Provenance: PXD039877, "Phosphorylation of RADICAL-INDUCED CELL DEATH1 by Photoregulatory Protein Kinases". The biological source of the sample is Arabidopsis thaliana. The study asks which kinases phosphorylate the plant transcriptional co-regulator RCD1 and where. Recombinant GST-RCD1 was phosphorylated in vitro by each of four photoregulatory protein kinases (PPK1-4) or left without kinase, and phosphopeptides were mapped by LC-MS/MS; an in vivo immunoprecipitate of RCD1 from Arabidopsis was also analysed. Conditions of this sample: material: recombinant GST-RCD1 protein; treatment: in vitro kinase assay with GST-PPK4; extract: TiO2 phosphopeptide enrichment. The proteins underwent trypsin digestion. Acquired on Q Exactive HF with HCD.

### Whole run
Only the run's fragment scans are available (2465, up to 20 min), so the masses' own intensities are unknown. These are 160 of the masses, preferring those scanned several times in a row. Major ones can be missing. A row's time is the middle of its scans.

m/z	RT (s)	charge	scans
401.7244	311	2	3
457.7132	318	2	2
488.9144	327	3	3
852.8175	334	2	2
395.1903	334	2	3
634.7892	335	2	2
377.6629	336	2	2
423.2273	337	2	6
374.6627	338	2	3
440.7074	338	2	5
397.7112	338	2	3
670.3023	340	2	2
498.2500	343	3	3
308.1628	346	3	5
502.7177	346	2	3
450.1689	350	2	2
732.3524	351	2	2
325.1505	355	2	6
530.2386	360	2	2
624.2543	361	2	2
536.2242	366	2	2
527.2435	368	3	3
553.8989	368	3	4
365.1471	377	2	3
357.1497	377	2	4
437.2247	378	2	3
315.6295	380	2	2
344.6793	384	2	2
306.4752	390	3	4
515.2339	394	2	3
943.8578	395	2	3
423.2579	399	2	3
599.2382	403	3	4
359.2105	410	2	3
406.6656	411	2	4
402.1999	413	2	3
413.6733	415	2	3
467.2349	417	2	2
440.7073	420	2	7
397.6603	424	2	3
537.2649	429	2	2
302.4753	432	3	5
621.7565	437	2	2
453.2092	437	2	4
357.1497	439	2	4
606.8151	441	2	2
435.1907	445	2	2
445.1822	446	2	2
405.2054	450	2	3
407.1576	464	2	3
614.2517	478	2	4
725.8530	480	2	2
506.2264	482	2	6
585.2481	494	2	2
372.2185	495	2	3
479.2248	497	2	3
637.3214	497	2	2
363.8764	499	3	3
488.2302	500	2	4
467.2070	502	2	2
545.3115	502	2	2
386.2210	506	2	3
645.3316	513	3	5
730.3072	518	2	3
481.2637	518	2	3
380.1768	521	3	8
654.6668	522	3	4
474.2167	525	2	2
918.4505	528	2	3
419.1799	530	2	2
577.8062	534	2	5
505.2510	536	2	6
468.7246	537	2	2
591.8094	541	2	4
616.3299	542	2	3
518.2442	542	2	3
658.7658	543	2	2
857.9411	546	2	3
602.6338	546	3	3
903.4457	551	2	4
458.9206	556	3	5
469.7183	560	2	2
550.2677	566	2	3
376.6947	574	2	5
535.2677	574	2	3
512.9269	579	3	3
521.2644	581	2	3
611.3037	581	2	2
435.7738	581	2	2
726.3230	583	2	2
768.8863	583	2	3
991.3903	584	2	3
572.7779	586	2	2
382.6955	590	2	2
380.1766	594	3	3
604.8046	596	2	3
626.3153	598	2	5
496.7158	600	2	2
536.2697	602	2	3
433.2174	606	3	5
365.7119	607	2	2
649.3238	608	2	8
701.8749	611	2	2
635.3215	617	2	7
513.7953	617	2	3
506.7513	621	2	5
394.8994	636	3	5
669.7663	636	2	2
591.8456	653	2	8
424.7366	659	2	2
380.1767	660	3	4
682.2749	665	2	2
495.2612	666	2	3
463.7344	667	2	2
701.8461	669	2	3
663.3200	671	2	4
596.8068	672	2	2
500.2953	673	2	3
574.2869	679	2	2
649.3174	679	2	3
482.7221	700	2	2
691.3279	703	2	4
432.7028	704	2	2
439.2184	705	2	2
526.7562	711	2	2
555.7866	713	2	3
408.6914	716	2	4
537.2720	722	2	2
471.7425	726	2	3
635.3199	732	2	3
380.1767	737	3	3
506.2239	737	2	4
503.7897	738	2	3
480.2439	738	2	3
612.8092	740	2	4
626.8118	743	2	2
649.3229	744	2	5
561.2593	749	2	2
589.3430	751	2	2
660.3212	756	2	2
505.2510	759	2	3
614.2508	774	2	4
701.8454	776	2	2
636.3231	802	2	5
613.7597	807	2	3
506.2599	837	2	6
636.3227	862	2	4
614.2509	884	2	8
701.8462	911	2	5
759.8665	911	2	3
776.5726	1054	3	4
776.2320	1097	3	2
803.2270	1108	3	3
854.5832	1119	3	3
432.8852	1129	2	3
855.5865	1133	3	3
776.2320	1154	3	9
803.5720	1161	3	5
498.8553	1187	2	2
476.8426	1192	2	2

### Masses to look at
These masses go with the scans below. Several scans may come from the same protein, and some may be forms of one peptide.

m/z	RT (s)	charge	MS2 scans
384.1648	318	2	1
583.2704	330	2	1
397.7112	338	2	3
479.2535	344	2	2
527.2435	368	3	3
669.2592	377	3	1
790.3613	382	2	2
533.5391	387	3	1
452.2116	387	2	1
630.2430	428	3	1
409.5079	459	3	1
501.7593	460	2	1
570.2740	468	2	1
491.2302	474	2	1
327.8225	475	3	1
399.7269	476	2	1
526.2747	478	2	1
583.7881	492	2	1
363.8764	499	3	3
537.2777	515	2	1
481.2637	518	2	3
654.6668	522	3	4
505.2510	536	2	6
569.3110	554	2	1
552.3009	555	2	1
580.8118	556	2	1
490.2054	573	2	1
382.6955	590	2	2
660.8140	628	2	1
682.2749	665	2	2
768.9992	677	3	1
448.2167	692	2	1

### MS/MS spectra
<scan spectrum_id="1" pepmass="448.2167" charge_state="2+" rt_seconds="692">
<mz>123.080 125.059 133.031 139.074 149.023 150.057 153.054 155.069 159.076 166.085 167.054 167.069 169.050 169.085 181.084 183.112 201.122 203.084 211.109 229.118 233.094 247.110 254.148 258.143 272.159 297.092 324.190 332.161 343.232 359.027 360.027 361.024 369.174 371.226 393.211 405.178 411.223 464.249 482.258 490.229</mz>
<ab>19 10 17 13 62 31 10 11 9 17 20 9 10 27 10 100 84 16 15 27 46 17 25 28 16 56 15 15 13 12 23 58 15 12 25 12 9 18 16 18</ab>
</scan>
Proposed sequence: EVLSAVM[Oxidation]M - 50% or none of these - 50%
Interpreted peaks: 201.122 [a2], 297.092 [y2], 233.094 [y2-CH4SO], 150.057 [y1], 258.143 [internal SAV], 229.118 [b2], 254.148 [internal LSA-H2O], 482.258 [b5-H2O], 272.159 [internal LSA], 332.161 [y3-CH4SO], 211.109 [b2-H2O], 324.190 [b3-H2O], 371.226 [internal VLSA], 405.178 [internal SAVM[Oxidation]], 411.223 [b4-H2O]

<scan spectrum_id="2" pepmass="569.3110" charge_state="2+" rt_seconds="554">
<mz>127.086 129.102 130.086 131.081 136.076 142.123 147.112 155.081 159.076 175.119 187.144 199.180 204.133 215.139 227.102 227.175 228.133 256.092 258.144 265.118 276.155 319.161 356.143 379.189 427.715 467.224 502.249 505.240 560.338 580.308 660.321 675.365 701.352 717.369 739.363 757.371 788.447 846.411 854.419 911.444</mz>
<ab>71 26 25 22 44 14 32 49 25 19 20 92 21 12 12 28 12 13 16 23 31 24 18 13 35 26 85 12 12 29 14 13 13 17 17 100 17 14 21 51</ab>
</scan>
Proposed sequence: LLGPPGTPEEK - 99%
Interpreted peaks: 757.371 [y7], 199.180 [a2], 502.249 [y4], 127.086 [internal GP-CO], 911.444 [y9], 155.081 [internal GP], 427.715 [y8^2], 147.112 [y1], 276.155 [y2], 227.175 [b2], 129.102 [y1-H2O], 130.086 [y1-NH3], 159.076 [internal GT], 131.081 [internal GT-CO], 854.419 [y8], 356.143 [internal PEE], 739.363 [y7-H2O], 258.144 [y2-H2O], 660.321 [y6], 379.189 [y7^2], 227.102 [internal PE]

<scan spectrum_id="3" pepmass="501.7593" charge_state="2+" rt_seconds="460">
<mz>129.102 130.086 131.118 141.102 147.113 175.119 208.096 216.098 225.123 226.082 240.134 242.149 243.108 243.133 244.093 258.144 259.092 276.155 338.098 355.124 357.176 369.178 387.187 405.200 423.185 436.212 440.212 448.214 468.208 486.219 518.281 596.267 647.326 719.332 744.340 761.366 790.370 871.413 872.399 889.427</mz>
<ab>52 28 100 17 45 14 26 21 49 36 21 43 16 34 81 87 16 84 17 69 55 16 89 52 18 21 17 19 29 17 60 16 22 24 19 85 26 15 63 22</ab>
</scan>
Proposed sequence: IQNELEEK - 99%
Interpreted peaks: 387.187 [y3-H2O], 258.144 [y2-H2O], 761.366 [y6], 276.155 [y2], 244.093 [internal NE], 872.399 [y7-NH3], 518.281 [y4], 357.176 [internal NEL], 405.200 [y3], 129.102 [y1-H2O], 225.123 [b2-NH3], 147.113 [y1], 242.149 [b2], 226.082 [internal NE-H2O], 243.133 [internal EL], 468.208 [b4-NH3], 130.086 [y1-NH3], 889.427 [y7], 647.326 [y5], 216.098 [internal NE-CO], 436.212 [y7-H2O^2], 744.340 [y6-NH3], 486.219 [internal NELE], 243.108 [internal QN], 259.092 [internal EE], 871.413 [y7-H2O]

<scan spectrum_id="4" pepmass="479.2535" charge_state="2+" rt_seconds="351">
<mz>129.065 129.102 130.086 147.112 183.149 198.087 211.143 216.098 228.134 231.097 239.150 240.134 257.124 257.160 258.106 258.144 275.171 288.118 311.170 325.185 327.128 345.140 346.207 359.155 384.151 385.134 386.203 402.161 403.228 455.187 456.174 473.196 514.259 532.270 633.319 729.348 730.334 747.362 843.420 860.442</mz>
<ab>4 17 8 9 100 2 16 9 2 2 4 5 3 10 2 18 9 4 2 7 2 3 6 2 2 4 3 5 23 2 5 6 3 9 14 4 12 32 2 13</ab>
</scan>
Proposed sequence: PINTEGAQK - 99%
Interpreted peaks: 183.149 [a2], 747.362 [y7], 403.228 [y4], 258.144 [y2-NH3], 129.102 [y1-H2O], 211.143 [b2], 633.319 [y6], 860.442 [y8], 730.334 [y7-NH3], 257.160 [y2-H2O], 532.270 [y5], 147.112 [y1], 216.098 [internal NT], 275.171 [y2], 130.086 [y1-NH3], 325.185 [b3], 346.207 [y3], 402.161 [internal NTEG], 729.348 [y7-H2O], 129.065 [internal GA], 288.118 [internal TEG], 514.259 [y5-H2O], 257.124 [internal GAQ], 386.203 [y4-NH3], 345.140 [internal NTE], 198.087 [internal NT-H2O], 327.128 [internal NTE-H2O], 843.420 [y8-NH3], 359.155 [internal TEGA], 231.097 [internal TE], 228.134 [internal IN], 258.106 [internal EGA]

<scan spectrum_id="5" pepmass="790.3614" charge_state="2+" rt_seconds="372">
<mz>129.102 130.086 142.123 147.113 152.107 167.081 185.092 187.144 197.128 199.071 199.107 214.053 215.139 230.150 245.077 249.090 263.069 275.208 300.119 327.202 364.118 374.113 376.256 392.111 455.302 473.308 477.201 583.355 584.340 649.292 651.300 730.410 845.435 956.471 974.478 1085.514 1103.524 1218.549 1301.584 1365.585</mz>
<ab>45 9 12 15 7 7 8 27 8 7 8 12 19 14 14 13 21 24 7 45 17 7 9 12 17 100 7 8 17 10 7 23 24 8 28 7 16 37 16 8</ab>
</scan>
Proposed sequence: LTM[Oxidation]DEEDEQPTKK - 99%
Interpreted peaks: 473.308 [y4], 327.202 [internal PTK], 129.102 [y1-H2O], 1218.549 [y10], 974.478 [y8], 187.144 [a2], 275.208 [y2], 845.435 [y7], 730.410 [y6], 263.069 [internal M[Oxidation]D], 215.139 [b2], 584.340 [y5-NH3], 455.302 [y4-H2O], 364.118 [internal TM[Oxidation]D], 1301.584 [y11-CH4SO], 1103.524 [y9], 147.113 [y1], 230.150 [internal TK], 245.077 [internal DE], 249.090 [internal TM[Oxidation]], 392.111 [internal M[Oxidation]DE], 376.256 [y3], 130.086 [y1-NH3], 199.107 [internal PT], 197.128 [b2-H2O], 583.355 [y5-H2O], 956.471 [y8-H2O], 1365.585 [y11], 1085.514 [y9-H2O], 477.201 [b4]

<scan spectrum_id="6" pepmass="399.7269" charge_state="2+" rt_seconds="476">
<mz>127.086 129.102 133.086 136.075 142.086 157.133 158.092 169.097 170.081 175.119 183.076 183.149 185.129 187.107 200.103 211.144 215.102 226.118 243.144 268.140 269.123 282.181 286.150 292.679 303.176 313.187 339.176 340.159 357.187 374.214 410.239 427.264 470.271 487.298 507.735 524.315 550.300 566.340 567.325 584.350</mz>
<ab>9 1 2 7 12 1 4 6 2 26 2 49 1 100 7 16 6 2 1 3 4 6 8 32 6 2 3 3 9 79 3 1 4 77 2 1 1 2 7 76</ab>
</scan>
Proposed sequence: DVPLAQR - 99%
Interpreted peaks: 187.107 [a2], 374.214 [y3], 487.298 [y4], 584.350 [y5], 183.149 [internal PL-CO], 292.679 [y5^2], 175.119 [y1], 211.144 [internal PL], 357.187 [y3-NH3], 286.150 [y2-NH3], 567.325 [y5-NH3], 200.103 [internal AQ], 303.176 [y2], 282.181 [internal PLA], 215.102 [b2], 470.271 [y4-NH3], 158.092 [y1-NH3], 410.239 [internal PLAQ], 313.187 [internal LAQ], 157.133 [internal LA-CO], 185.129 [internal LA]

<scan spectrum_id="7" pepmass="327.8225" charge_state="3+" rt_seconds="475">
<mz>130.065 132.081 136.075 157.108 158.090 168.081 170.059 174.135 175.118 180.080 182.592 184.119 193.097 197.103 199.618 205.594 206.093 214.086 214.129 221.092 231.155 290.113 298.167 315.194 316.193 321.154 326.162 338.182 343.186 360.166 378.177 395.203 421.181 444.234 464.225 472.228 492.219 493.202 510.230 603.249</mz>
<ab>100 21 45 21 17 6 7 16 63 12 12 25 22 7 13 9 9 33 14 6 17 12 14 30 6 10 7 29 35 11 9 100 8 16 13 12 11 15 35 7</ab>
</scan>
Proposed sequence: RWEN[Deamidated]GYR - 99%
Interpreted peaks: 395.203 [y3], 175.118 [y1], 136.075 [imm Y], 510.230 [y4], 343.186 [b2], 315.194 [a2], 338.182 [y2], 193.097 [internal GY-CO], 157.108 [y1-H2O], 158.090 [y1-NH3], 444.234 [a3], 493.202 [y4-NH3], 472.228 [b3], 492.219 [y4-H2O], 321.154 [y2-NH3], 378.177 [y3-NH3], 326.162 [b2-NH3], 221.092 [internal GY]

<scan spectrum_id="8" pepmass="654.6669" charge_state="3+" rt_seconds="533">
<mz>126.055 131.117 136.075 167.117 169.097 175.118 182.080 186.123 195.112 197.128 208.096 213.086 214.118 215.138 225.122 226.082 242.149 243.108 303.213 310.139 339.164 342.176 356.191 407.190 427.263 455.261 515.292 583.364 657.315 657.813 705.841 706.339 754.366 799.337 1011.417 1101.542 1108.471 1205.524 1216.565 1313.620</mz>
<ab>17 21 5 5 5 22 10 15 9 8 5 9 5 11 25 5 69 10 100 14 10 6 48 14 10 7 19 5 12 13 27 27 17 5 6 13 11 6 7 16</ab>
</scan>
Proposed sequence: LQNVPPPN[Deamidated]GQC[Carbamidomethyl]QIPDKR - 98%
Interpreted peaks: 303.213 [y2], 242.149 [b2], 356.191 [b3], 706.339 [y12^2 isotope], 705.841 [y12^2], 225.122 [b2-NH3], 175.118 [y1], 515.292 [y4], 754.366 [y13^2], 1313.620 [y11], 186.123 [internal NV-CO], 407.190 [internal PPPN[Deamidated]], 310.139 [internal PPN[Deamidated]], 1101.542 [y9], 657.813 [y11^2 isotope], 657.315 [y11^2], 243.108 [internal QN], 339.164 [b3-NH3], 427.263 [a4], 195.112 [internal PP], 213.086 [internal PN[Deamidated]], 197.128 [internal VP], 455.261 [b4], 1216.565 [y10], 342.176 [internal QNV], 167.117 [internal PP-CO], 214.118 [internal NV]

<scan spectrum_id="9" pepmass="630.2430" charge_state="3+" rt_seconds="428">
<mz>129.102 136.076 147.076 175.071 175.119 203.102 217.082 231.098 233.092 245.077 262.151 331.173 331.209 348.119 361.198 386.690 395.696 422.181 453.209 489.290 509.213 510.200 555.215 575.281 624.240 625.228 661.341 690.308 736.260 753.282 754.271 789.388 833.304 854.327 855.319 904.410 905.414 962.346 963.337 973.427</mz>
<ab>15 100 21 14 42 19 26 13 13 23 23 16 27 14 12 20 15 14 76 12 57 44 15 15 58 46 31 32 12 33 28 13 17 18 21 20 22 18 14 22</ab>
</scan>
Proposed sequence: SSNEHYDEATEDSC[Carbamidomethyl]SR at M+2 - 99%
Interpreted peaks: 136.076 [imm Y], 624.240 [y5], 509.213 [y4], 175.119 [y1], 753.282 [y6], 217.082 [internal DE-CO], 262.151 [y2], 245.077 [internal DE], 147.076 [a2], 203.102 [internal TE-CO], 962.346 [b8], 854.327 [y7], 833.304 [b7], 555.215 [b5], 422.181 [y3], 175.071 [b2], 231.098 [internal TE], 736.260 [y6-NH3]

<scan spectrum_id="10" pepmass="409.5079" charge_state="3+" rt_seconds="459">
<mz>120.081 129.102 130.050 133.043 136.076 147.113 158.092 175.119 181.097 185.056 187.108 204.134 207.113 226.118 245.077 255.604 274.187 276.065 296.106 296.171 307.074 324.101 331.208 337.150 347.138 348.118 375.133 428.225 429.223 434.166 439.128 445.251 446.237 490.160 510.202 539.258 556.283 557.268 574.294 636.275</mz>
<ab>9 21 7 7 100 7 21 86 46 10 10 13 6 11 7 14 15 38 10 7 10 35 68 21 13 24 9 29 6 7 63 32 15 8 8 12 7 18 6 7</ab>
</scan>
Proposed sequence: YC[Carbamidomethyl]DVDENGVR - 99%
Interpreted peaks: 136.076 [imm Y], 175.119 [y1], 331.208 [y3], 439.128 [b3], 276.065 [internal C[Carbamidomethyl]D], 324.101 [b2], 445.251 [y4], 428.225 [y4-NH3], 158.092 [y1-NH3], 557.268 [y5-NH3], 274.187 [y2], 296.106 [a2], 375.133 [internal C[Carbamidomethyl]DV], 490.160 [internal C[Carbamidomethyl]DVD], 133.043 [imm C(cam)], 556.283 [y5-H2O], 245.077 [internal DE], 574.294 [y5]

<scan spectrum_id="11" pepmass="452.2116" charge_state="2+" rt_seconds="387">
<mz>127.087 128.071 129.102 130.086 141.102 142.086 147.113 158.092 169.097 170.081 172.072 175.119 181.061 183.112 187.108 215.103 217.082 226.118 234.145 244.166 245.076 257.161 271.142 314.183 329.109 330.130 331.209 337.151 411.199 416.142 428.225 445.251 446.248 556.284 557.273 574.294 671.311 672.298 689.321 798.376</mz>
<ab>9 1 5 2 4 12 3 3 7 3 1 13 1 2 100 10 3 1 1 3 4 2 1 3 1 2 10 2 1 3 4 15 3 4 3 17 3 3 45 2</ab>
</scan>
Against scan 10, this peptide measures about 323.09 Da lighter. Shared peaks include scan 10's y1, y3, y4 and y5.
Proposed sequence: DVDENGVR - 99%
Interpreted peaks: 187.108 [a2], 689.321 [y6], 574.294 [y5], 445.251 [y4], 175.119 [y1], 215.103 [b2], 331.209 [y3], 245.076 [internal DE], 556.284 [y5-H2O], 428.225 [y4-NH3], 672.298 [y6-NH3], 416.142 [internal DENG], 158.092 [y1-NH3], 671.311 [y6-H2O], 217.082 [internal DE-CO], 557.273 [y5-NH3], 314.183 [y3-NH3], 257.161 [y2-NH3], 330.130 [b3], 271.142 [internal NGV], 172.072 [internal NG]

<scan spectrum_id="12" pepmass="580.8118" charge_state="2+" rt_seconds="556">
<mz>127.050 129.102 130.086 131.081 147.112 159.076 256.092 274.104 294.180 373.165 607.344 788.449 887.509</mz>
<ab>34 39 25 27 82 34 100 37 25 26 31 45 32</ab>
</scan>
Proposed sequence: GSEVLDKDAVK - 90%
Interpreted peaks: 256.092 [b3-H2O], 147.112 [y1], 788.449 [y7], 129.102 [y1-H2O], 274.104 [b3], 127.050 [b2-H2O], 887.509 [y8], 373.165 [b4], 130.086 [y1-NH3]

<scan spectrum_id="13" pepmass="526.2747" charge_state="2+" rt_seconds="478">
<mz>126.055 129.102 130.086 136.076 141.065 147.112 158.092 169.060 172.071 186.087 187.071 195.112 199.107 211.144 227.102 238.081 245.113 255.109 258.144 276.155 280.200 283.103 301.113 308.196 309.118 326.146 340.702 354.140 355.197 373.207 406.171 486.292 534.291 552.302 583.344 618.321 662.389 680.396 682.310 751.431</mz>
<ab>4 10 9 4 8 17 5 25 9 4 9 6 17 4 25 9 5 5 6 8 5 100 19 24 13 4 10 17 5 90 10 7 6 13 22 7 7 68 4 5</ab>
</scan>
Proposed sequence: EGNAPPLPEK - 99%
Interpreted peaks: 283.103 [b3-H2O], 373.207 [y3], 680.396 [y6], 227.102 [internal PE], 169.060 [b2-H2O], 308.196 [internal PPL], 583.344 [y5], 301.113 [b3], 354.140 [b4-H2O], 199.107 [internal PE-CO], 147.112 [y1], 129.102 [y1-H2O], 340.702 [y6^2], 187.071 [b2], 172.071 [internal GN], 130.086 [y1-NH3], 276.155 [y2], 662.389 [y6-H2O], 486.292 [y4], 258.144 [y2-H2O], 534.291 [internal PPLPE], 195.112 [internal PP], 355.197 [y3-H2O], 158.092 [internal NA-CO], 751.431 [y7], 186.087 [internal NA], 211.144 [internal PL]

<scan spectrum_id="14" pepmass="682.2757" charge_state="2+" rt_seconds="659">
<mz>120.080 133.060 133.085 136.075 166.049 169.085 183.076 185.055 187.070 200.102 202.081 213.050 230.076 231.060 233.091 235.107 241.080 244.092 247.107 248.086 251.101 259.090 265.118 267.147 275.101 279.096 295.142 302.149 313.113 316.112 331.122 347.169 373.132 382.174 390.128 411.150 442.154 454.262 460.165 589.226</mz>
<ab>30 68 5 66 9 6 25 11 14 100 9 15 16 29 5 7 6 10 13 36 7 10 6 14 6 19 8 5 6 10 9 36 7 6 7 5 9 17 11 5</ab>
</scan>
Proposed sequence: AQFFSGGEEYDN - 75% or none of these - 25%
Interpreted peaks: 200.102 [b2], 133.060 [y1], 136.075 [imm Y], 248.086 [y2], 347.169 [b3], 120.080 [imm F], 231.060 [y2-NH3], 183.076 [b2-NH3], 279.096 [internal YD], 230.076 [y2-H2O], 187.070 [internal GE], 267.147 [internal FF-CO], 316.112 [internal GEE], 244.092 [internal GGE], 259.090 [internal EE], 331.122 [internal SGGE], 202.081 [internal SGG], 295.142 [internal FF], 373.132 [internal GGEE], 235.107 [internal FS], 251.101 [internal YD-CO], 241.080 [internal EE-H2O], 382.174 [internal FFS], 411.150 [y3]

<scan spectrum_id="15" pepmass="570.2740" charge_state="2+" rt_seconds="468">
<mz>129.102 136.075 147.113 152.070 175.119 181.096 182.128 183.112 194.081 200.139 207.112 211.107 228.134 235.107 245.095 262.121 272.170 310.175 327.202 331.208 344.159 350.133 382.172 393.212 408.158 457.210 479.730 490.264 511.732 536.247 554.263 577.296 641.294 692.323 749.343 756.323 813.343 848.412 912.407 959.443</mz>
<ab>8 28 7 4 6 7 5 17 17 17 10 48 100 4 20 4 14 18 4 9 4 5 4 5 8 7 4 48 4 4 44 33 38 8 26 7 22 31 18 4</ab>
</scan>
Proposed sequence: VQVGN[Deamidated]SPM[Oxidation]YK - 99%
Interpreted peaks: 228.134 [b2], 211.107 [b2-NH3], 490.264 [y4-CH4SO], 554.263 [y4], 641.294 [y5], 577.296 [y5-CH4SO], 848.412 [y8-CH4SO], 136.075 [imm Y], 749.343 [y7-CH4SO], 813.343 [y7], 245.095 [internal PM[Oxidation]], 310.175 [y2], 912.407 [y8], 200.139 [a2], 129.102 [y1-H2O], 692.323 [y6-CH4SO], 408.158 [internal PM[Oxidation]Y], 147.113 [y1], 756.323 [y6], 457.210 [y3], 393.212 [y3-CH4SO], 327.202 [b3], 511.732 [y9-H2O^2]

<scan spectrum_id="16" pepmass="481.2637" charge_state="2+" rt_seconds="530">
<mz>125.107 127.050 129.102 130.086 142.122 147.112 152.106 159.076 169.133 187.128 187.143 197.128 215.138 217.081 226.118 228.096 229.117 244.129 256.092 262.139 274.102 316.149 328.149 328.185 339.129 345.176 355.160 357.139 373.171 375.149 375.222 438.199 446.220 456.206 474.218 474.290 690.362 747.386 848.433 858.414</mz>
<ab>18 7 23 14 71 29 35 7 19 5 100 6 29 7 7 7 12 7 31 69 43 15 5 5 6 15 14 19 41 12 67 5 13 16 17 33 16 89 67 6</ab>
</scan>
Proposed sequence: LTGSEVLDK - 99%
Interpreted peaks: 187.143 [a2], 747.386 [y7], 262.139 [y2], 375.222 [y3], 848.433 [y8], 274.102 [internal GSE], 373.171 [internal GSEV], 474.290 [y4], 256.092 [internal GSE-H2O], 215.138 [b2], 147.112 [y1], 129.102 [y1-H2O], 690.362 [y6], 316.149 [internal SEV], 130.086 [y1-NH3], 229.117 [internal EV], 375.149 [internal TGSE], 159.076 [internal TG], 217.081 [internal SE], 244.129 [y2-H2O], 197.128 [b2-H2O], 328.185 [internal VLD]

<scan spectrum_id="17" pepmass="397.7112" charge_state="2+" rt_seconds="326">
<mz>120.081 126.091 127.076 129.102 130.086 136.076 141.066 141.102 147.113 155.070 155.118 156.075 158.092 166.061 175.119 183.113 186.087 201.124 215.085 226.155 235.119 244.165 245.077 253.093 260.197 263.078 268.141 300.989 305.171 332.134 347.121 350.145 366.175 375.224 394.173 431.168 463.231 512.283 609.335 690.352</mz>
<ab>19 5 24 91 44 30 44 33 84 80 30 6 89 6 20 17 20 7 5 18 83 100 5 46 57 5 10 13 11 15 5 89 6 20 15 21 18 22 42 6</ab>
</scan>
Proposed sequence: NAPHDIK - 99%
Interpreted peaks: 129.102 [y1-H2O], 158.092 [a2], 350.145 [internal PHD], 147.113 [y1], 260.197 [y2], 130.086 [y1-NH3], 609.335 [y5], 512.283 [y4], 375.224 [y3], 186.087 [b2], 463.231 [internal PHDI], 305.171 [y5^2], 366.175 [internal HDI]

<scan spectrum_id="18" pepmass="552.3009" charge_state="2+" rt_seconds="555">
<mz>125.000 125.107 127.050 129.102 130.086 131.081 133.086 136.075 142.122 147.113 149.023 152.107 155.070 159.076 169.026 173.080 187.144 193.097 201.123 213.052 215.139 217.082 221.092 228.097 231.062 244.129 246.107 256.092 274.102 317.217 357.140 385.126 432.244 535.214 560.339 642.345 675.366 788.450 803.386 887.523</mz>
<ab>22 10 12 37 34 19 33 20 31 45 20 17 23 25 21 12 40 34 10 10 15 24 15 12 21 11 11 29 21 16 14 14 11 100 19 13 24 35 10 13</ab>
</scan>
Compared with scan 12, this peptide measures about 57.02 Da lighter. Shared peaks include scan 12's y1, y7 and y8. Moved by the same mass: that scan's b3 to 217.082 (b2 here).
Proposed sequence: SEVLDKDAVK - 99%
Interpreted peaks: 147.113 [y1], 129.102 [y1-H2O], 788.450 [y7], 130.086 [y1-NH3], 217.082 [b2], 675.366 [y6], 560.339 [y5], 317.217 [y3], 887.523 [y8], 432.244 [y4]

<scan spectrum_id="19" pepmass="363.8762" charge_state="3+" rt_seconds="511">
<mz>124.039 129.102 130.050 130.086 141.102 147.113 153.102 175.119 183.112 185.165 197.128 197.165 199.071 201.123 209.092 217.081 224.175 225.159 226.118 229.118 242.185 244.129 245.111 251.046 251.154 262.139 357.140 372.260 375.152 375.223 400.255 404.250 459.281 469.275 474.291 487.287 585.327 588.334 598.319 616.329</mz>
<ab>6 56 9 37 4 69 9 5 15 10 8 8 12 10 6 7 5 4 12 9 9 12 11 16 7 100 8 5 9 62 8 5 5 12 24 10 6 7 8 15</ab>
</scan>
Against scan 16, this peptide measures about 128.09 Da heavier. Shared peaks include that scan's y1, y2, y3 and y4.
Proposed sequence: KLTGSEVLDK - 99%
Interpreted peaks: 262.139 [y2], 147.113 [y1], 375.223 [y3], 129.102 [y1-H2O], 130.086 [y1-NH3], 474.291 [y4], 616.329 [b6], 199.071 [internal SE-H2O], 244.129 [y2-H2O], 469.275 [b5-H2O], 245.111 [y2-NH3], 201.123 [internal EV-CO], 487.287 [b5], 229.118 [internal EV], 242.185 [b2], 375.152 [internal TGSE], 400.255 [b4], 598.319 [b6-H2O], 588.334 [a6], 217.081 [internal SE], 585.327 [y5-H2O], 224.175 [b2-H2O], 372.260 [a4], 225.159 [b2-NH3]

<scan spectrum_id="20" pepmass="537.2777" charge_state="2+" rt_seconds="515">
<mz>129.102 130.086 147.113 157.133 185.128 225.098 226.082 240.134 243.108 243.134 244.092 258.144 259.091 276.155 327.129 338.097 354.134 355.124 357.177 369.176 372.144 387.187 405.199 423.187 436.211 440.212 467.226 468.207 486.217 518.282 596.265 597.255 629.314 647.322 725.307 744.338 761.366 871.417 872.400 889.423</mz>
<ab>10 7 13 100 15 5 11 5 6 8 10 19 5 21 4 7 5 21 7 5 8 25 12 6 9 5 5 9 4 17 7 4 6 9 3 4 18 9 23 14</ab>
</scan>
Relative to scan 3, this peptide measures about 71.04 Da heavier. Shared peaks include scan 3's y1, y2, y3, y4, y5, y6 and y7.
Proposed sequence: AIQNELEEK - 99%
Interpreted peaks: 157.133 [a2], 387.187 [y3-H2O], 872.400 [y7-NH3], 276.155 [y2], 258.144 [y2-H2O], 761.366 [y6], 518.282 [y4], 185.128 [b2], 889.423 [y7], 147.113 [y1], 405.199 [y3], 226.082 [internal NE-H2O], 244.092 [internal NE], 129.102 [y1-H2O], 871.417 [y7-H2O], 436.211 [y7-H2O^2], 647.322 [y5], 243.134 [internal EL], 357.177 [internal NEL], 130.086 [y1-NH3], 243.108 [internal QN], 629.314 [y5-H2O], 259.091 [internal EE], 744.338 [y6-NH3], 486.217 [internal NELE]

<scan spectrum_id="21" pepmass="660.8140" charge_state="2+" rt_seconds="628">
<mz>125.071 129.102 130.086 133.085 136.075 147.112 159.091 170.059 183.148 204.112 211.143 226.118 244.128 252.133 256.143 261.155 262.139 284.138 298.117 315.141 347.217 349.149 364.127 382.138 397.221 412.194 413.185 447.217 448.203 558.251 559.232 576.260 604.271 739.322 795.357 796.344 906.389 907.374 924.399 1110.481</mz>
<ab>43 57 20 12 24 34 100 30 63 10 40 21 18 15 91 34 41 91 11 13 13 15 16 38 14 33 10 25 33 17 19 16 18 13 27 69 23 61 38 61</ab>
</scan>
Proposed sequence: LPWQGYQGEN[Deamidated]K - 80% or LPWQGYQ[Deamidated]GENK - 10%
The doubt is over which residue is modified.
Interpreted peaks (top candidate): 159.091 [imm W], 256.143 [internal PW-CO], 284.138 [internal PW], 796.344 [y7], 183.148 [a2], 907.374 [y8-NH3], 1110.481 [y9], 129.102 [y1-H2O], 262.139 [y2], 211.143 [b2], 924.399 [y8], 147.112 [y1], 448.203 [y4], 412.194 [internal PWQ], 136.075 [imm Y], 906.389 [y8-H2O], 130.086 [y1-NH3], 559.232 [y5-NH3], 604.271 [y10^2], 244.128 [y2-H2O], 558.251 [y5-H2O], 576.260 [y5], 349.149 [internal QGY], 397.221 [b3], 739.322 [y6]

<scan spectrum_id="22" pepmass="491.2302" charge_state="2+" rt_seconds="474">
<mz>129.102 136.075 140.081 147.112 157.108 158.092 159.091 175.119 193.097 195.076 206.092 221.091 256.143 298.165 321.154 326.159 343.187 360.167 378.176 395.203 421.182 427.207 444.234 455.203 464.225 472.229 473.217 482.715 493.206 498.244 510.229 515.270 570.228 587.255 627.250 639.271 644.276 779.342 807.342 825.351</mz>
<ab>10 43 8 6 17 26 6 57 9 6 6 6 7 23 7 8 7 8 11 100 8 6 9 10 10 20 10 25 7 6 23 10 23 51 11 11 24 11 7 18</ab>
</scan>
The same neutral mass as scan 7, in a different charge state and at about the same time. The peaks in common include that scan's b2, b3, y1, y3 and y4.
Proposed sequence: RWEN[Deamidated]GYR - 99%
Interpreted peaks: 395.203 [y3], 175.119 [y1], 587.255 [b4], 136.075 [imm Y], 158.092 [y1-NH3], 482.715 [precursor-NH3^2], 644.276 [b5], 510.229 [y4], 570.228 [b4-NH3], 472.229 [b3], 825.351 [y6], 157.108 [y1-H2O], 779.342 [a6], 378.176 [y3-NH3], 627.250 [b5-NH3], 639.271 [y5], 455.203 [b3-NH3], 193.097 [internal GY-CO], 444.234 [a3], 326.159 [b2-NH3], 343.187 [b2], 493.206 [y4-NH3], 807.342 [b6], 321.154 [y2-NH3], 159.091 [imm W], 221.091 [internal GY]

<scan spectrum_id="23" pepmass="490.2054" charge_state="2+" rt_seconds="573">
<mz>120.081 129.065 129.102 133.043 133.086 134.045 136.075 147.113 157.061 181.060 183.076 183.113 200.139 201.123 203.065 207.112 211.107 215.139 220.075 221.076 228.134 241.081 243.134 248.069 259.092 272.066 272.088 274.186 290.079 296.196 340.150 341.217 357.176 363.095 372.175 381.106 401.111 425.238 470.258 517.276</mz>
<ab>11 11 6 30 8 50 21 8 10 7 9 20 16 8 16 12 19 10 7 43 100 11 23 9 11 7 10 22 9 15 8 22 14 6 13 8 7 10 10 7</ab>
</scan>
Proposed sequence: LNLEEC[Carbamidomethyl]SD - 99%
Interpreted peaks: 228.134 [b2], 134.045 [y1], 221.076 [y2], 133.043 [imm C(cam)], 243.134 [internal LE], 341.217 [b3], 211.107 [b2-NH3], 203.065 [y2-H2O], 200.139 [a2], 357.176 [internal NLE], 372.175 [internal LEE], 241.081 [internal EE-H2O], 259.092 [internal EE], 470.258 [b4], 215.139 [internal LE-CO], 248.069 [internal C[Carbamidomethyl]S], 290.079 [internal EC[Carbamidomethyl]], 381.106 [y3], 220.075 [internal C[Carbamidomethyl]S-CO], 363.095 [y3-H2O]

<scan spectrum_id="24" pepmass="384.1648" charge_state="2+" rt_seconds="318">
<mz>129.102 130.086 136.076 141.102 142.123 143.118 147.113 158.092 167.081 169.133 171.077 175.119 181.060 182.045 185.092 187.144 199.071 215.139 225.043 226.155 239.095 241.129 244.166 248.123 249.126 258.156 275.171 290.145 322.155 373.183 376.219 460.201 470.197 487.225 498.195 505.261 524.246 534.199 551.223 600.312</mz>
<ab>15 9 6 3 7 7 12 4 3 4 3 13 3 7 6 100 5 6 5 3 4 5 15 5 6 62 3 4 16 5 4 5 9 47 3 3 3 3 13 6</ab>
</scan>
Proposed sequence: DM[Oxidation]ETGAK - 75% or none of these - 25%
Interpreted peaks: 129.102 [y1-H2O], 147.113 [y1], 130.086 [y1-NH3], 199.071 [b2-CH4SO], 376.219 [y4], 275.171 [y3], 505.261 [y5]

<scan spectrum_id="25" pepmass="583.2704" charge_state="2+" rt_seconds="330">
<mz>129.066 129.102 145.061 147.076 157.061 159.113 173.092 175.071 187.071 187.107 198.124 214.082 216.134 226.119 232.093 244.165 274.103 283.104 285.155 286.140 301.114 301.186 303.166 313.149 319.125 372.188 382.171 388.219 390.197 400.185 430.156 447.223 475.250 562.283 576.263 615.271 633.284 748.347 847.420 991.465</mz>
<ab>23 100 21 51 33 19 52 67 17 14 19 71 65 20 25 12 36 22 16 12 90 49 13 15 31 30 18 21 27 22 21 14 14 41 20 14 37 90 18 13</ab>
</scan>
Proposed sequence: KSSDDDKENK - 85% or none of these - 15%
Interpreted peaks: 129.102 [y1-H2O], 748.347 [y6], 216.134 [b2], 372.188 [y3-H2O], 390.197 [y3], 400.185 [b4-H2O], 198.124 [b2-H2O], 285.155 [b3-H2O], 303.166 [b3], 286.140 [b3-NH3]

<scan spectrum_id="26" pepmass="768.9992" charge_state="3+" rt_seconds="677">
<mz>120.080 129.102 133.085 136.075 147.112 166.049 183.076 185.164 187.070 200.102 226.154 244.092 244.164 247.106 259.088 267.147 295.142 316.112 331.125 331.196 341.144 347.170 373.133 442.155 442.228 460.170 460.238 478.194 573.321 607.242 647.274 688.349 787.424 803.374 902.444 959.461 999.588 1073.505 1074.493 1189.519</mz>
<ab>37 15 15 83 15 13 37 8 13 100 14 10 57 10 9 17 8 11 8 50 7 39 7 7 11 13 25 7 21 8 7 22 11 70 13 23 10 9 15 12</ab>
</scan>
Proposed sequence: AQFFSGGEEYDN[Deamidated]GVDDIESPK - 90%
Interpreted peaks: 200.102 [b2], 136.075 [imm Y], 803.374 [y7], 244.164 [y2], 331.196 [y3], 347.170 [b3], 183.076 [b2-NH3], 120.080 [imm F], 460.238 [y4], 959.461 [y9], 688.349 [y6], 573.321 [y5], 267.147 [internal FF-CO], 129.102 [y1-H2O], 1074.493 [y10], 147.112 [y1], 226.154 [y2-H2O], 187.070 [internal GE], 902.444 [y8], 1189.519 [y11], 442.228 [y4-H2O], 316.112 [internal GEE], 244.092 [internal GGE], 331.125 [internal SGGE], 295.142 [internal FF], 373.133 [internal GGEE]

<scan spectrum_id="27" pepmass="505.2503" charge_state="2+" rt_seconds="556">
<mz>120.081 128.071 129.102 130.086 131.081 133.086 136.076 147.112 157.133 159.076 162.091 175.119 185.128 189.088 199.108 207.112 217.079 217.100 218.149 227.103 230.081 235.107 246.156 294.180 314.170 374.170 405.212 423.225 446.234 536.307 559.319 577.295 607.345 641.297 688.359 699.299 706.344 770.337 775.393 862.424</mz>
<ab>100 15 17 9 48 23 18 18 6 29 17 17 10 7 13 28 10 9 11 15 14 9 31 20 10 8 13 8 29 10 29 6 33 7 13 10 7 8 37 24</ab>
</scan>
Proposed sequence: FSSEIAEAR - 99%
Interpreted peaks: 120.081 [imm F], 775.393 [y7], 246.156 [y2], 446.234 [y4], 559.319 [y5], 207.112 [a2], 862.424 [y8], 175.119 [y1], 688.359 [y6], 314.170 [internal EIA], 217.079 [internal SE], 185.128 [internal IA], 235.107 [b2], 217.100 [b2-H2O], 189.088 [internal SE-CO], 157.133 [internal IA-CO]

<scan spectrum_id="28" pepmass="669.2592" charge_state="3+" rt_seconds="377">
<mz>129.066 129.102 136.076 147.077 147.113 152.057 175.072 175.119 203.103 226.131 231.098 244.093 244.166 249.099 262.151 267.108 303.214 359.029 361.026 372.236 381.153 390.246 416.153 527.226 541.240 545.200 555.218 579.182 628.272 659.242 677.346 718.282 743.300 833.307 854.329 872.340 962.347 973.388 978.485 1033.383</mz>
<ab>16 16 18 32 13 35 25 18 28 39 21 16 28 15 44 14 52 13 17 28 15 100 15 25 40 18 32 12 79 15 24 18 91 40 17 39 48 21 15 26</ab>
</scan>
Proposed sequence: SSNEHYDEATEDSC[Trioxidation]SRK - 80% or none of these - 20%
Interpreted peaks: 390.246 [y3], 743.300 [y6], 628.272 [y5], 303.214 [y2], 962.347 [b8], 541.240 [y4], 833.307 [b7], 872.340 [y7], 555.218 [b5], 147.077 [a2], 372.236 [y3-H2O], 203.103 [internal TE-CO], 1033.383 [b9], 175.072 [b2], 231.098 [internal TE], 973.388 [y8], 718.282 [b6], 136.076 [imm Y], 545.200 [internal EHYD], 854.329 [y7-H2O], 244.093 [internal NE], 129.102 [y1-H2O], 416.153 [internal HYD], 381.153 [internal NEH], 249.099 [internal EH-H2O], 267.108 [internal EH], 147.113 [y1]

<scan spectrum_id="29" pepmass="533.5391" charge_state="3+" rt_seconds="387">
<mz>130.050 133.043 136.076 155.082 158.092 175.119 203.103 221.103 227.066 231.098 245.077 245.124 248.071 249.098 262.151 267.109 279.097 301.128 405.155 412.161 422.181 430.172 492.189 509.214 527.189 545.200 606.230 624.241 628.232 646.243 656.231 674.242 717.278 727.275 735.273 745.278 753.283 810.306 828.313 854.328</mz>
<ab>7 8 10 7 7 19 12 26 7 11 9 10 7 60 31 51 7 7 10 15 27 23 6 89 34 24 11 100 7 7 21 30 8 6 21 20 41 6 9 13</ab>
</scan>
Proposed sequence: EHYDEATEDSC[Carbamidomethyl]SR - 99%
Interpreted peaks: 624.241 [y5], 509.214 [y4], 249.098 [b2-H2O], 267.109 [b2], 753.283 [y6], 527.189 [b4-H2O], 262.151 [y2], 674.242 [b5], 422.181 [y3], 545.200 [b4], 430.172 [b3], 656.231 [b5-H2O], 745.278 [b6], 175.119 [y1], 412.161 [b3-H2O], 854.328 [y7], 203.103 [internal TE-CO], 606.230 [y5-H2O], 231.098 [internal TE], 245.124 [y2-NH3], 405.155 [y3-NH3], 136.076 [imm Y], 828.313 [b7-H2O], 245.077 [internal DE], 133.043 [imm C(cam)], 279.097 [internal YD], 227.066 [internal DE-H2O], 646.243 [a5], 301.128 [internal HY], 248.071 [internal SC[Carbamidomethyl]], 158.092 [y1-NH3], 727.275 [b6-H2O], 492.189 [y4-NH3]

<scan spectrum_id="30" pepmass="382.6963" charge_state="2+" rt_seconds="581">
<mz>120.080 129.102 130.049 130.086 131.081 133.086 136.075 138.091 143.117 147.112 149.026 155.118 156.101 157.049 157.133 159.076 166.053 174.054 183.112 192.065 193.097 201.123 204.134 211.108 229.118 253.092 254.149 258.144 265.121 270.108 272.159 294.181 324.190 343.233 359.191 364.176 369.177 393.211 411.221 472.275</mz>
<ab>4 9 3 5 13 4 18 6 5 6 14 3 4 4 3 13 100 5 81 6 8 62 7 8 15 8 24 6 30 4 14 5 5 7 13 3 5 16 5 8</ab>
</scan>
Proposed sequence: EVLSAVM[Oxidation] - 95%
Interpreted peaks: 166.053 [y1], 201.123 [a2], 265.121 [y2], 229.118 [b2], 272.159 [y3-CH4SO], 359.191 [y4-CH4SO], 131.081 [internal SA-CO], 159.076 [internal SA], 472.275 [y5-CH4SO], 211.108 [b2-H2O], 258.144 [internal SAV], 324.190 [b3-H2O], 411.221 [b4-H2O]

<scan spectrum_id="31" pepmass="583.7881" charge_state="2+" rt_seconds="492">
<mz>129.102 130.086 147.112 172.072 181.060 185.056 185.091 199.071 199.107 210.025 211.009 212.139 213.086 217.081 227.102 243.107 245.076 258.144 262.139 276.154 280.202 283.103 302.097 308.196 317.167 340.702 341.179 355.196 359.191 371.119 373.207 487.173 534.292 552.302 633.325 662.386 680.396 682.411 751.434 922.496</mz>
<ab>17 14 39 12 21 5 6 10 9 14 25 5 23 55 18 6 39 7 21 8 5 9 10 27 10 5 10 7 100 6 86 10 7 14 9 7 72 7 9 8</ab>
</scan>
Compared with scan 13, the neutral mass is about 115.03 Da heavier. Shared peaks include that scan's y1, y2, y3, y6, y6^2 and y7. Shifted by that mass: scan 13's b2 to 302.097 (b3 here).
Proposed sequence: DEGNAPPLPEK - 99%
Interpreted peaks: 373.207 [y3], 680.396 [y6], 217.081 [a2], 147.112 [y1], 245.076 [b2], 308.196 [internal PPL], 227.102 [internal PE], 129.102 [y1-H2O], 130.086 [y1-NH3], 172.072 [internal GN], 487.173 [b5], 302.097 [b3], 751.434 [y7], 199.107 [internal PE-CO], 922.496 [y9], 276.154 [y2], 662.386 [y6-H2O], 534.292 [internal PPLPE], 258.144 [y2-H2O], 355.196 [y3-H2O], 243.107 [internal GNA], 340.702 [y6^2]

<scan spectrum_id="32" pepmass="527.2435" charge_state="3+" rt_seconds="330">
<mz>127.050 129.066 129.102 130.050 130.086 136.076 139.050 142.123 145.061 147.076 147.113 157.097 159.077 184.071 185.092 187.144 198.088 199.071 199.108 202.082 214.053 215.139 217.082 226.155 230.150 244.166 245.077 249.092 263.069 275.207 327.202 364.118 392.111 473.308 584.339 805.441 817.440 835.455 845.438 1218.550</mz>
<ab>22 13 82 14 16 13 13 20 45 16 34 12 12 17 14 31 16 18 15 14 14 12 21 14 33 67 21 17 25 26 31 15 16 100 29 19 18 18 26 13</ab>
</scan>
Same neutral mass as scan 5, at another charge. The peaks in common include scan 5's b2, y1, y2, y4, y7 and y10.
Proposed sequence: LTM[Oxidation]DEEDEQPTKK - 99%
Interpreted peaks: 473.308 [y4], 129.102 [y1-H2O], 147.113 [y1], 327.202 [internal PTK], 187.144 [a2], 584.339 [y5-NH3], 845.438 [y7], 275.207 [y2], 130.086 [y1-NH3], 392.111 [internal M[Oxidation]DE], 364.118 [internal TM[Oxidation]D], 1218.550 [y10], 215.139 [b2]

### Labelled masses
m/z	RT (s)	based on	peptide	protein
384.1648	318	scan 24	DM[Oxidation]ETGAK (uncertain)	RCD1, if the peptide is right
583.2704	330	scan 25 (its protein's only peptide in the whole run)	KSSDDDKENK	At5g64030 (rests on one peptide)
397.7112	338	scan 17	NAPHDIK	RCD1
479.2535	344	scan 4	PINTEGAQK	non-specific serine/threonine protein kinase (A0A7G2EDA2)
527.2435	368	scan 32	LTM[Oxidation]DEEDEQPTKK	non-specific serine/threonine protein kinase (A0A7G2EDA2)
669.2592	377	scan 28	SSNEHYDEATEDSC[Trioxidation]SRK (uncertain)	RCD1, if the peptide is right
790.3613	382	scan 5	LTM[Oxidation]DEEDEQPTKK	non-specific serine/threonine protein kinase (A0A7G2EDA2)
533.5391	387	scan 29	EHYDEATEDSC[Carbamidomethyl]SR	RCD1
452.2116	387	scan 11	DVDENGVR	RCD1
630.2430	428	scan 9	SSNEHYDEATEDSC[Carbamidomethyl]SR at M+2	RCD1
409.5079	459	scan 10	YC[Carbamidomethyl]DVDENGVR	RCD1
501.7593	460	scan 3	IQNELEEK	RCD1
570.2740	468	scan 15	VQVGN[Deamidated]SPM[Oxidation]YK	non-specific serine/threonine protein kinase (A0A7G2EDA2)
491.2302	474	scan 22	RWEN[Deamidated]GYR	non-specific serine/threonine protein kinase (A0A7G2EDA2)
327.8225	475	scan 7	RWEN[Deamidated]GYR	non-specific serine/threonine protein kinase (A0A7G2EDA2)
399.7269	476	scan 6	DVPLAQR	RCD1
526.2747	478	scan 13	EGNAPPLPEK	non-specific serine/threonine protein kinase (A0A7G2EDA2)
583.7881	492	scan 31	DEGNAPPLPEK	non-specific serine/threonine protein kinase (A0A7G2EDA2)
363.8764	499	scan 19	KLTGSEVLDK	RCD1
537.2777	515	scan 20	AIQNELEEK	RCD1
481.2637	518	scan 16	LTGSEVLDK	RCD1
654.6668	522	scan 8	LQNVPPPN[Deamidated]GQC[Carbamidomethyl]QIPDKR	RCD1
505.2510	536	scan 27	FSSEIAEAR	RCD1
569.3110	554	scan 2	LLGPPGTPEEK	non-specific serine/threonine protein kinase (A0A7G2EDA2)
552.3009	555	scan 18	SEVLDKDAVK	RCD1
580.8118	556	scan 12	GSEVLDKDAVK	RCD1
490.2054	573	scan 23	LNLEEC[Carbamidomethyl]SD	RCD1
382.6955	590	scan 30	EVLSAVM[Oxidation]	RCD1 (or a close relative)
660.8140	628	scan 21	LPWQGYQGEN[Deamidated]K (site uncertain)	non-specific serine/threonine protein kinase (A0A7G2EDA2)
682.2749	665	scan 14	AQFFSGGEEYDN (uncertain)	RCD1, if the peptide is right
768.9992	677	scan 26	AQFFSGGEEYDN[Deamidated]GVDDIESPK	RCD1
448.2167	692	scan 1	EVLSAVM[Oxidation]M (only a guess)	RCD1 (or a close relative), if the peptide is right

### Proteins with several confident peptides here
- Scans 2, 4, 5, 7, 13, 15, 21, 22, 31 and 32: 8 peptides of non-specific serine/threonine protein kinase (AT9943_LOCUS7689, A0A7G2EDA2). These scans cover residues 133-153, 290-300, 369-379, 440-448, 460-472 and 652-658 of its 718 residues.
- Scans 3, 6, 8, 9, 10, 11, 12, 16, 17, 18, 19, 20, 23, 26, 27, 29 and 30: 17 peptides of Inactive poly [ADP-ribose] polymerase RCD1 (RCD1, Q8RY59). These scans cover residues 40-56, 110-118, 186-192, 207-214, 223-245, 266-279, 300-308, 338-344, 378-387 and 407-427 of its 589 residues. 1 of the peptides could also come from a close relative. Scans 1, 14, 24 and 28 may belong here too.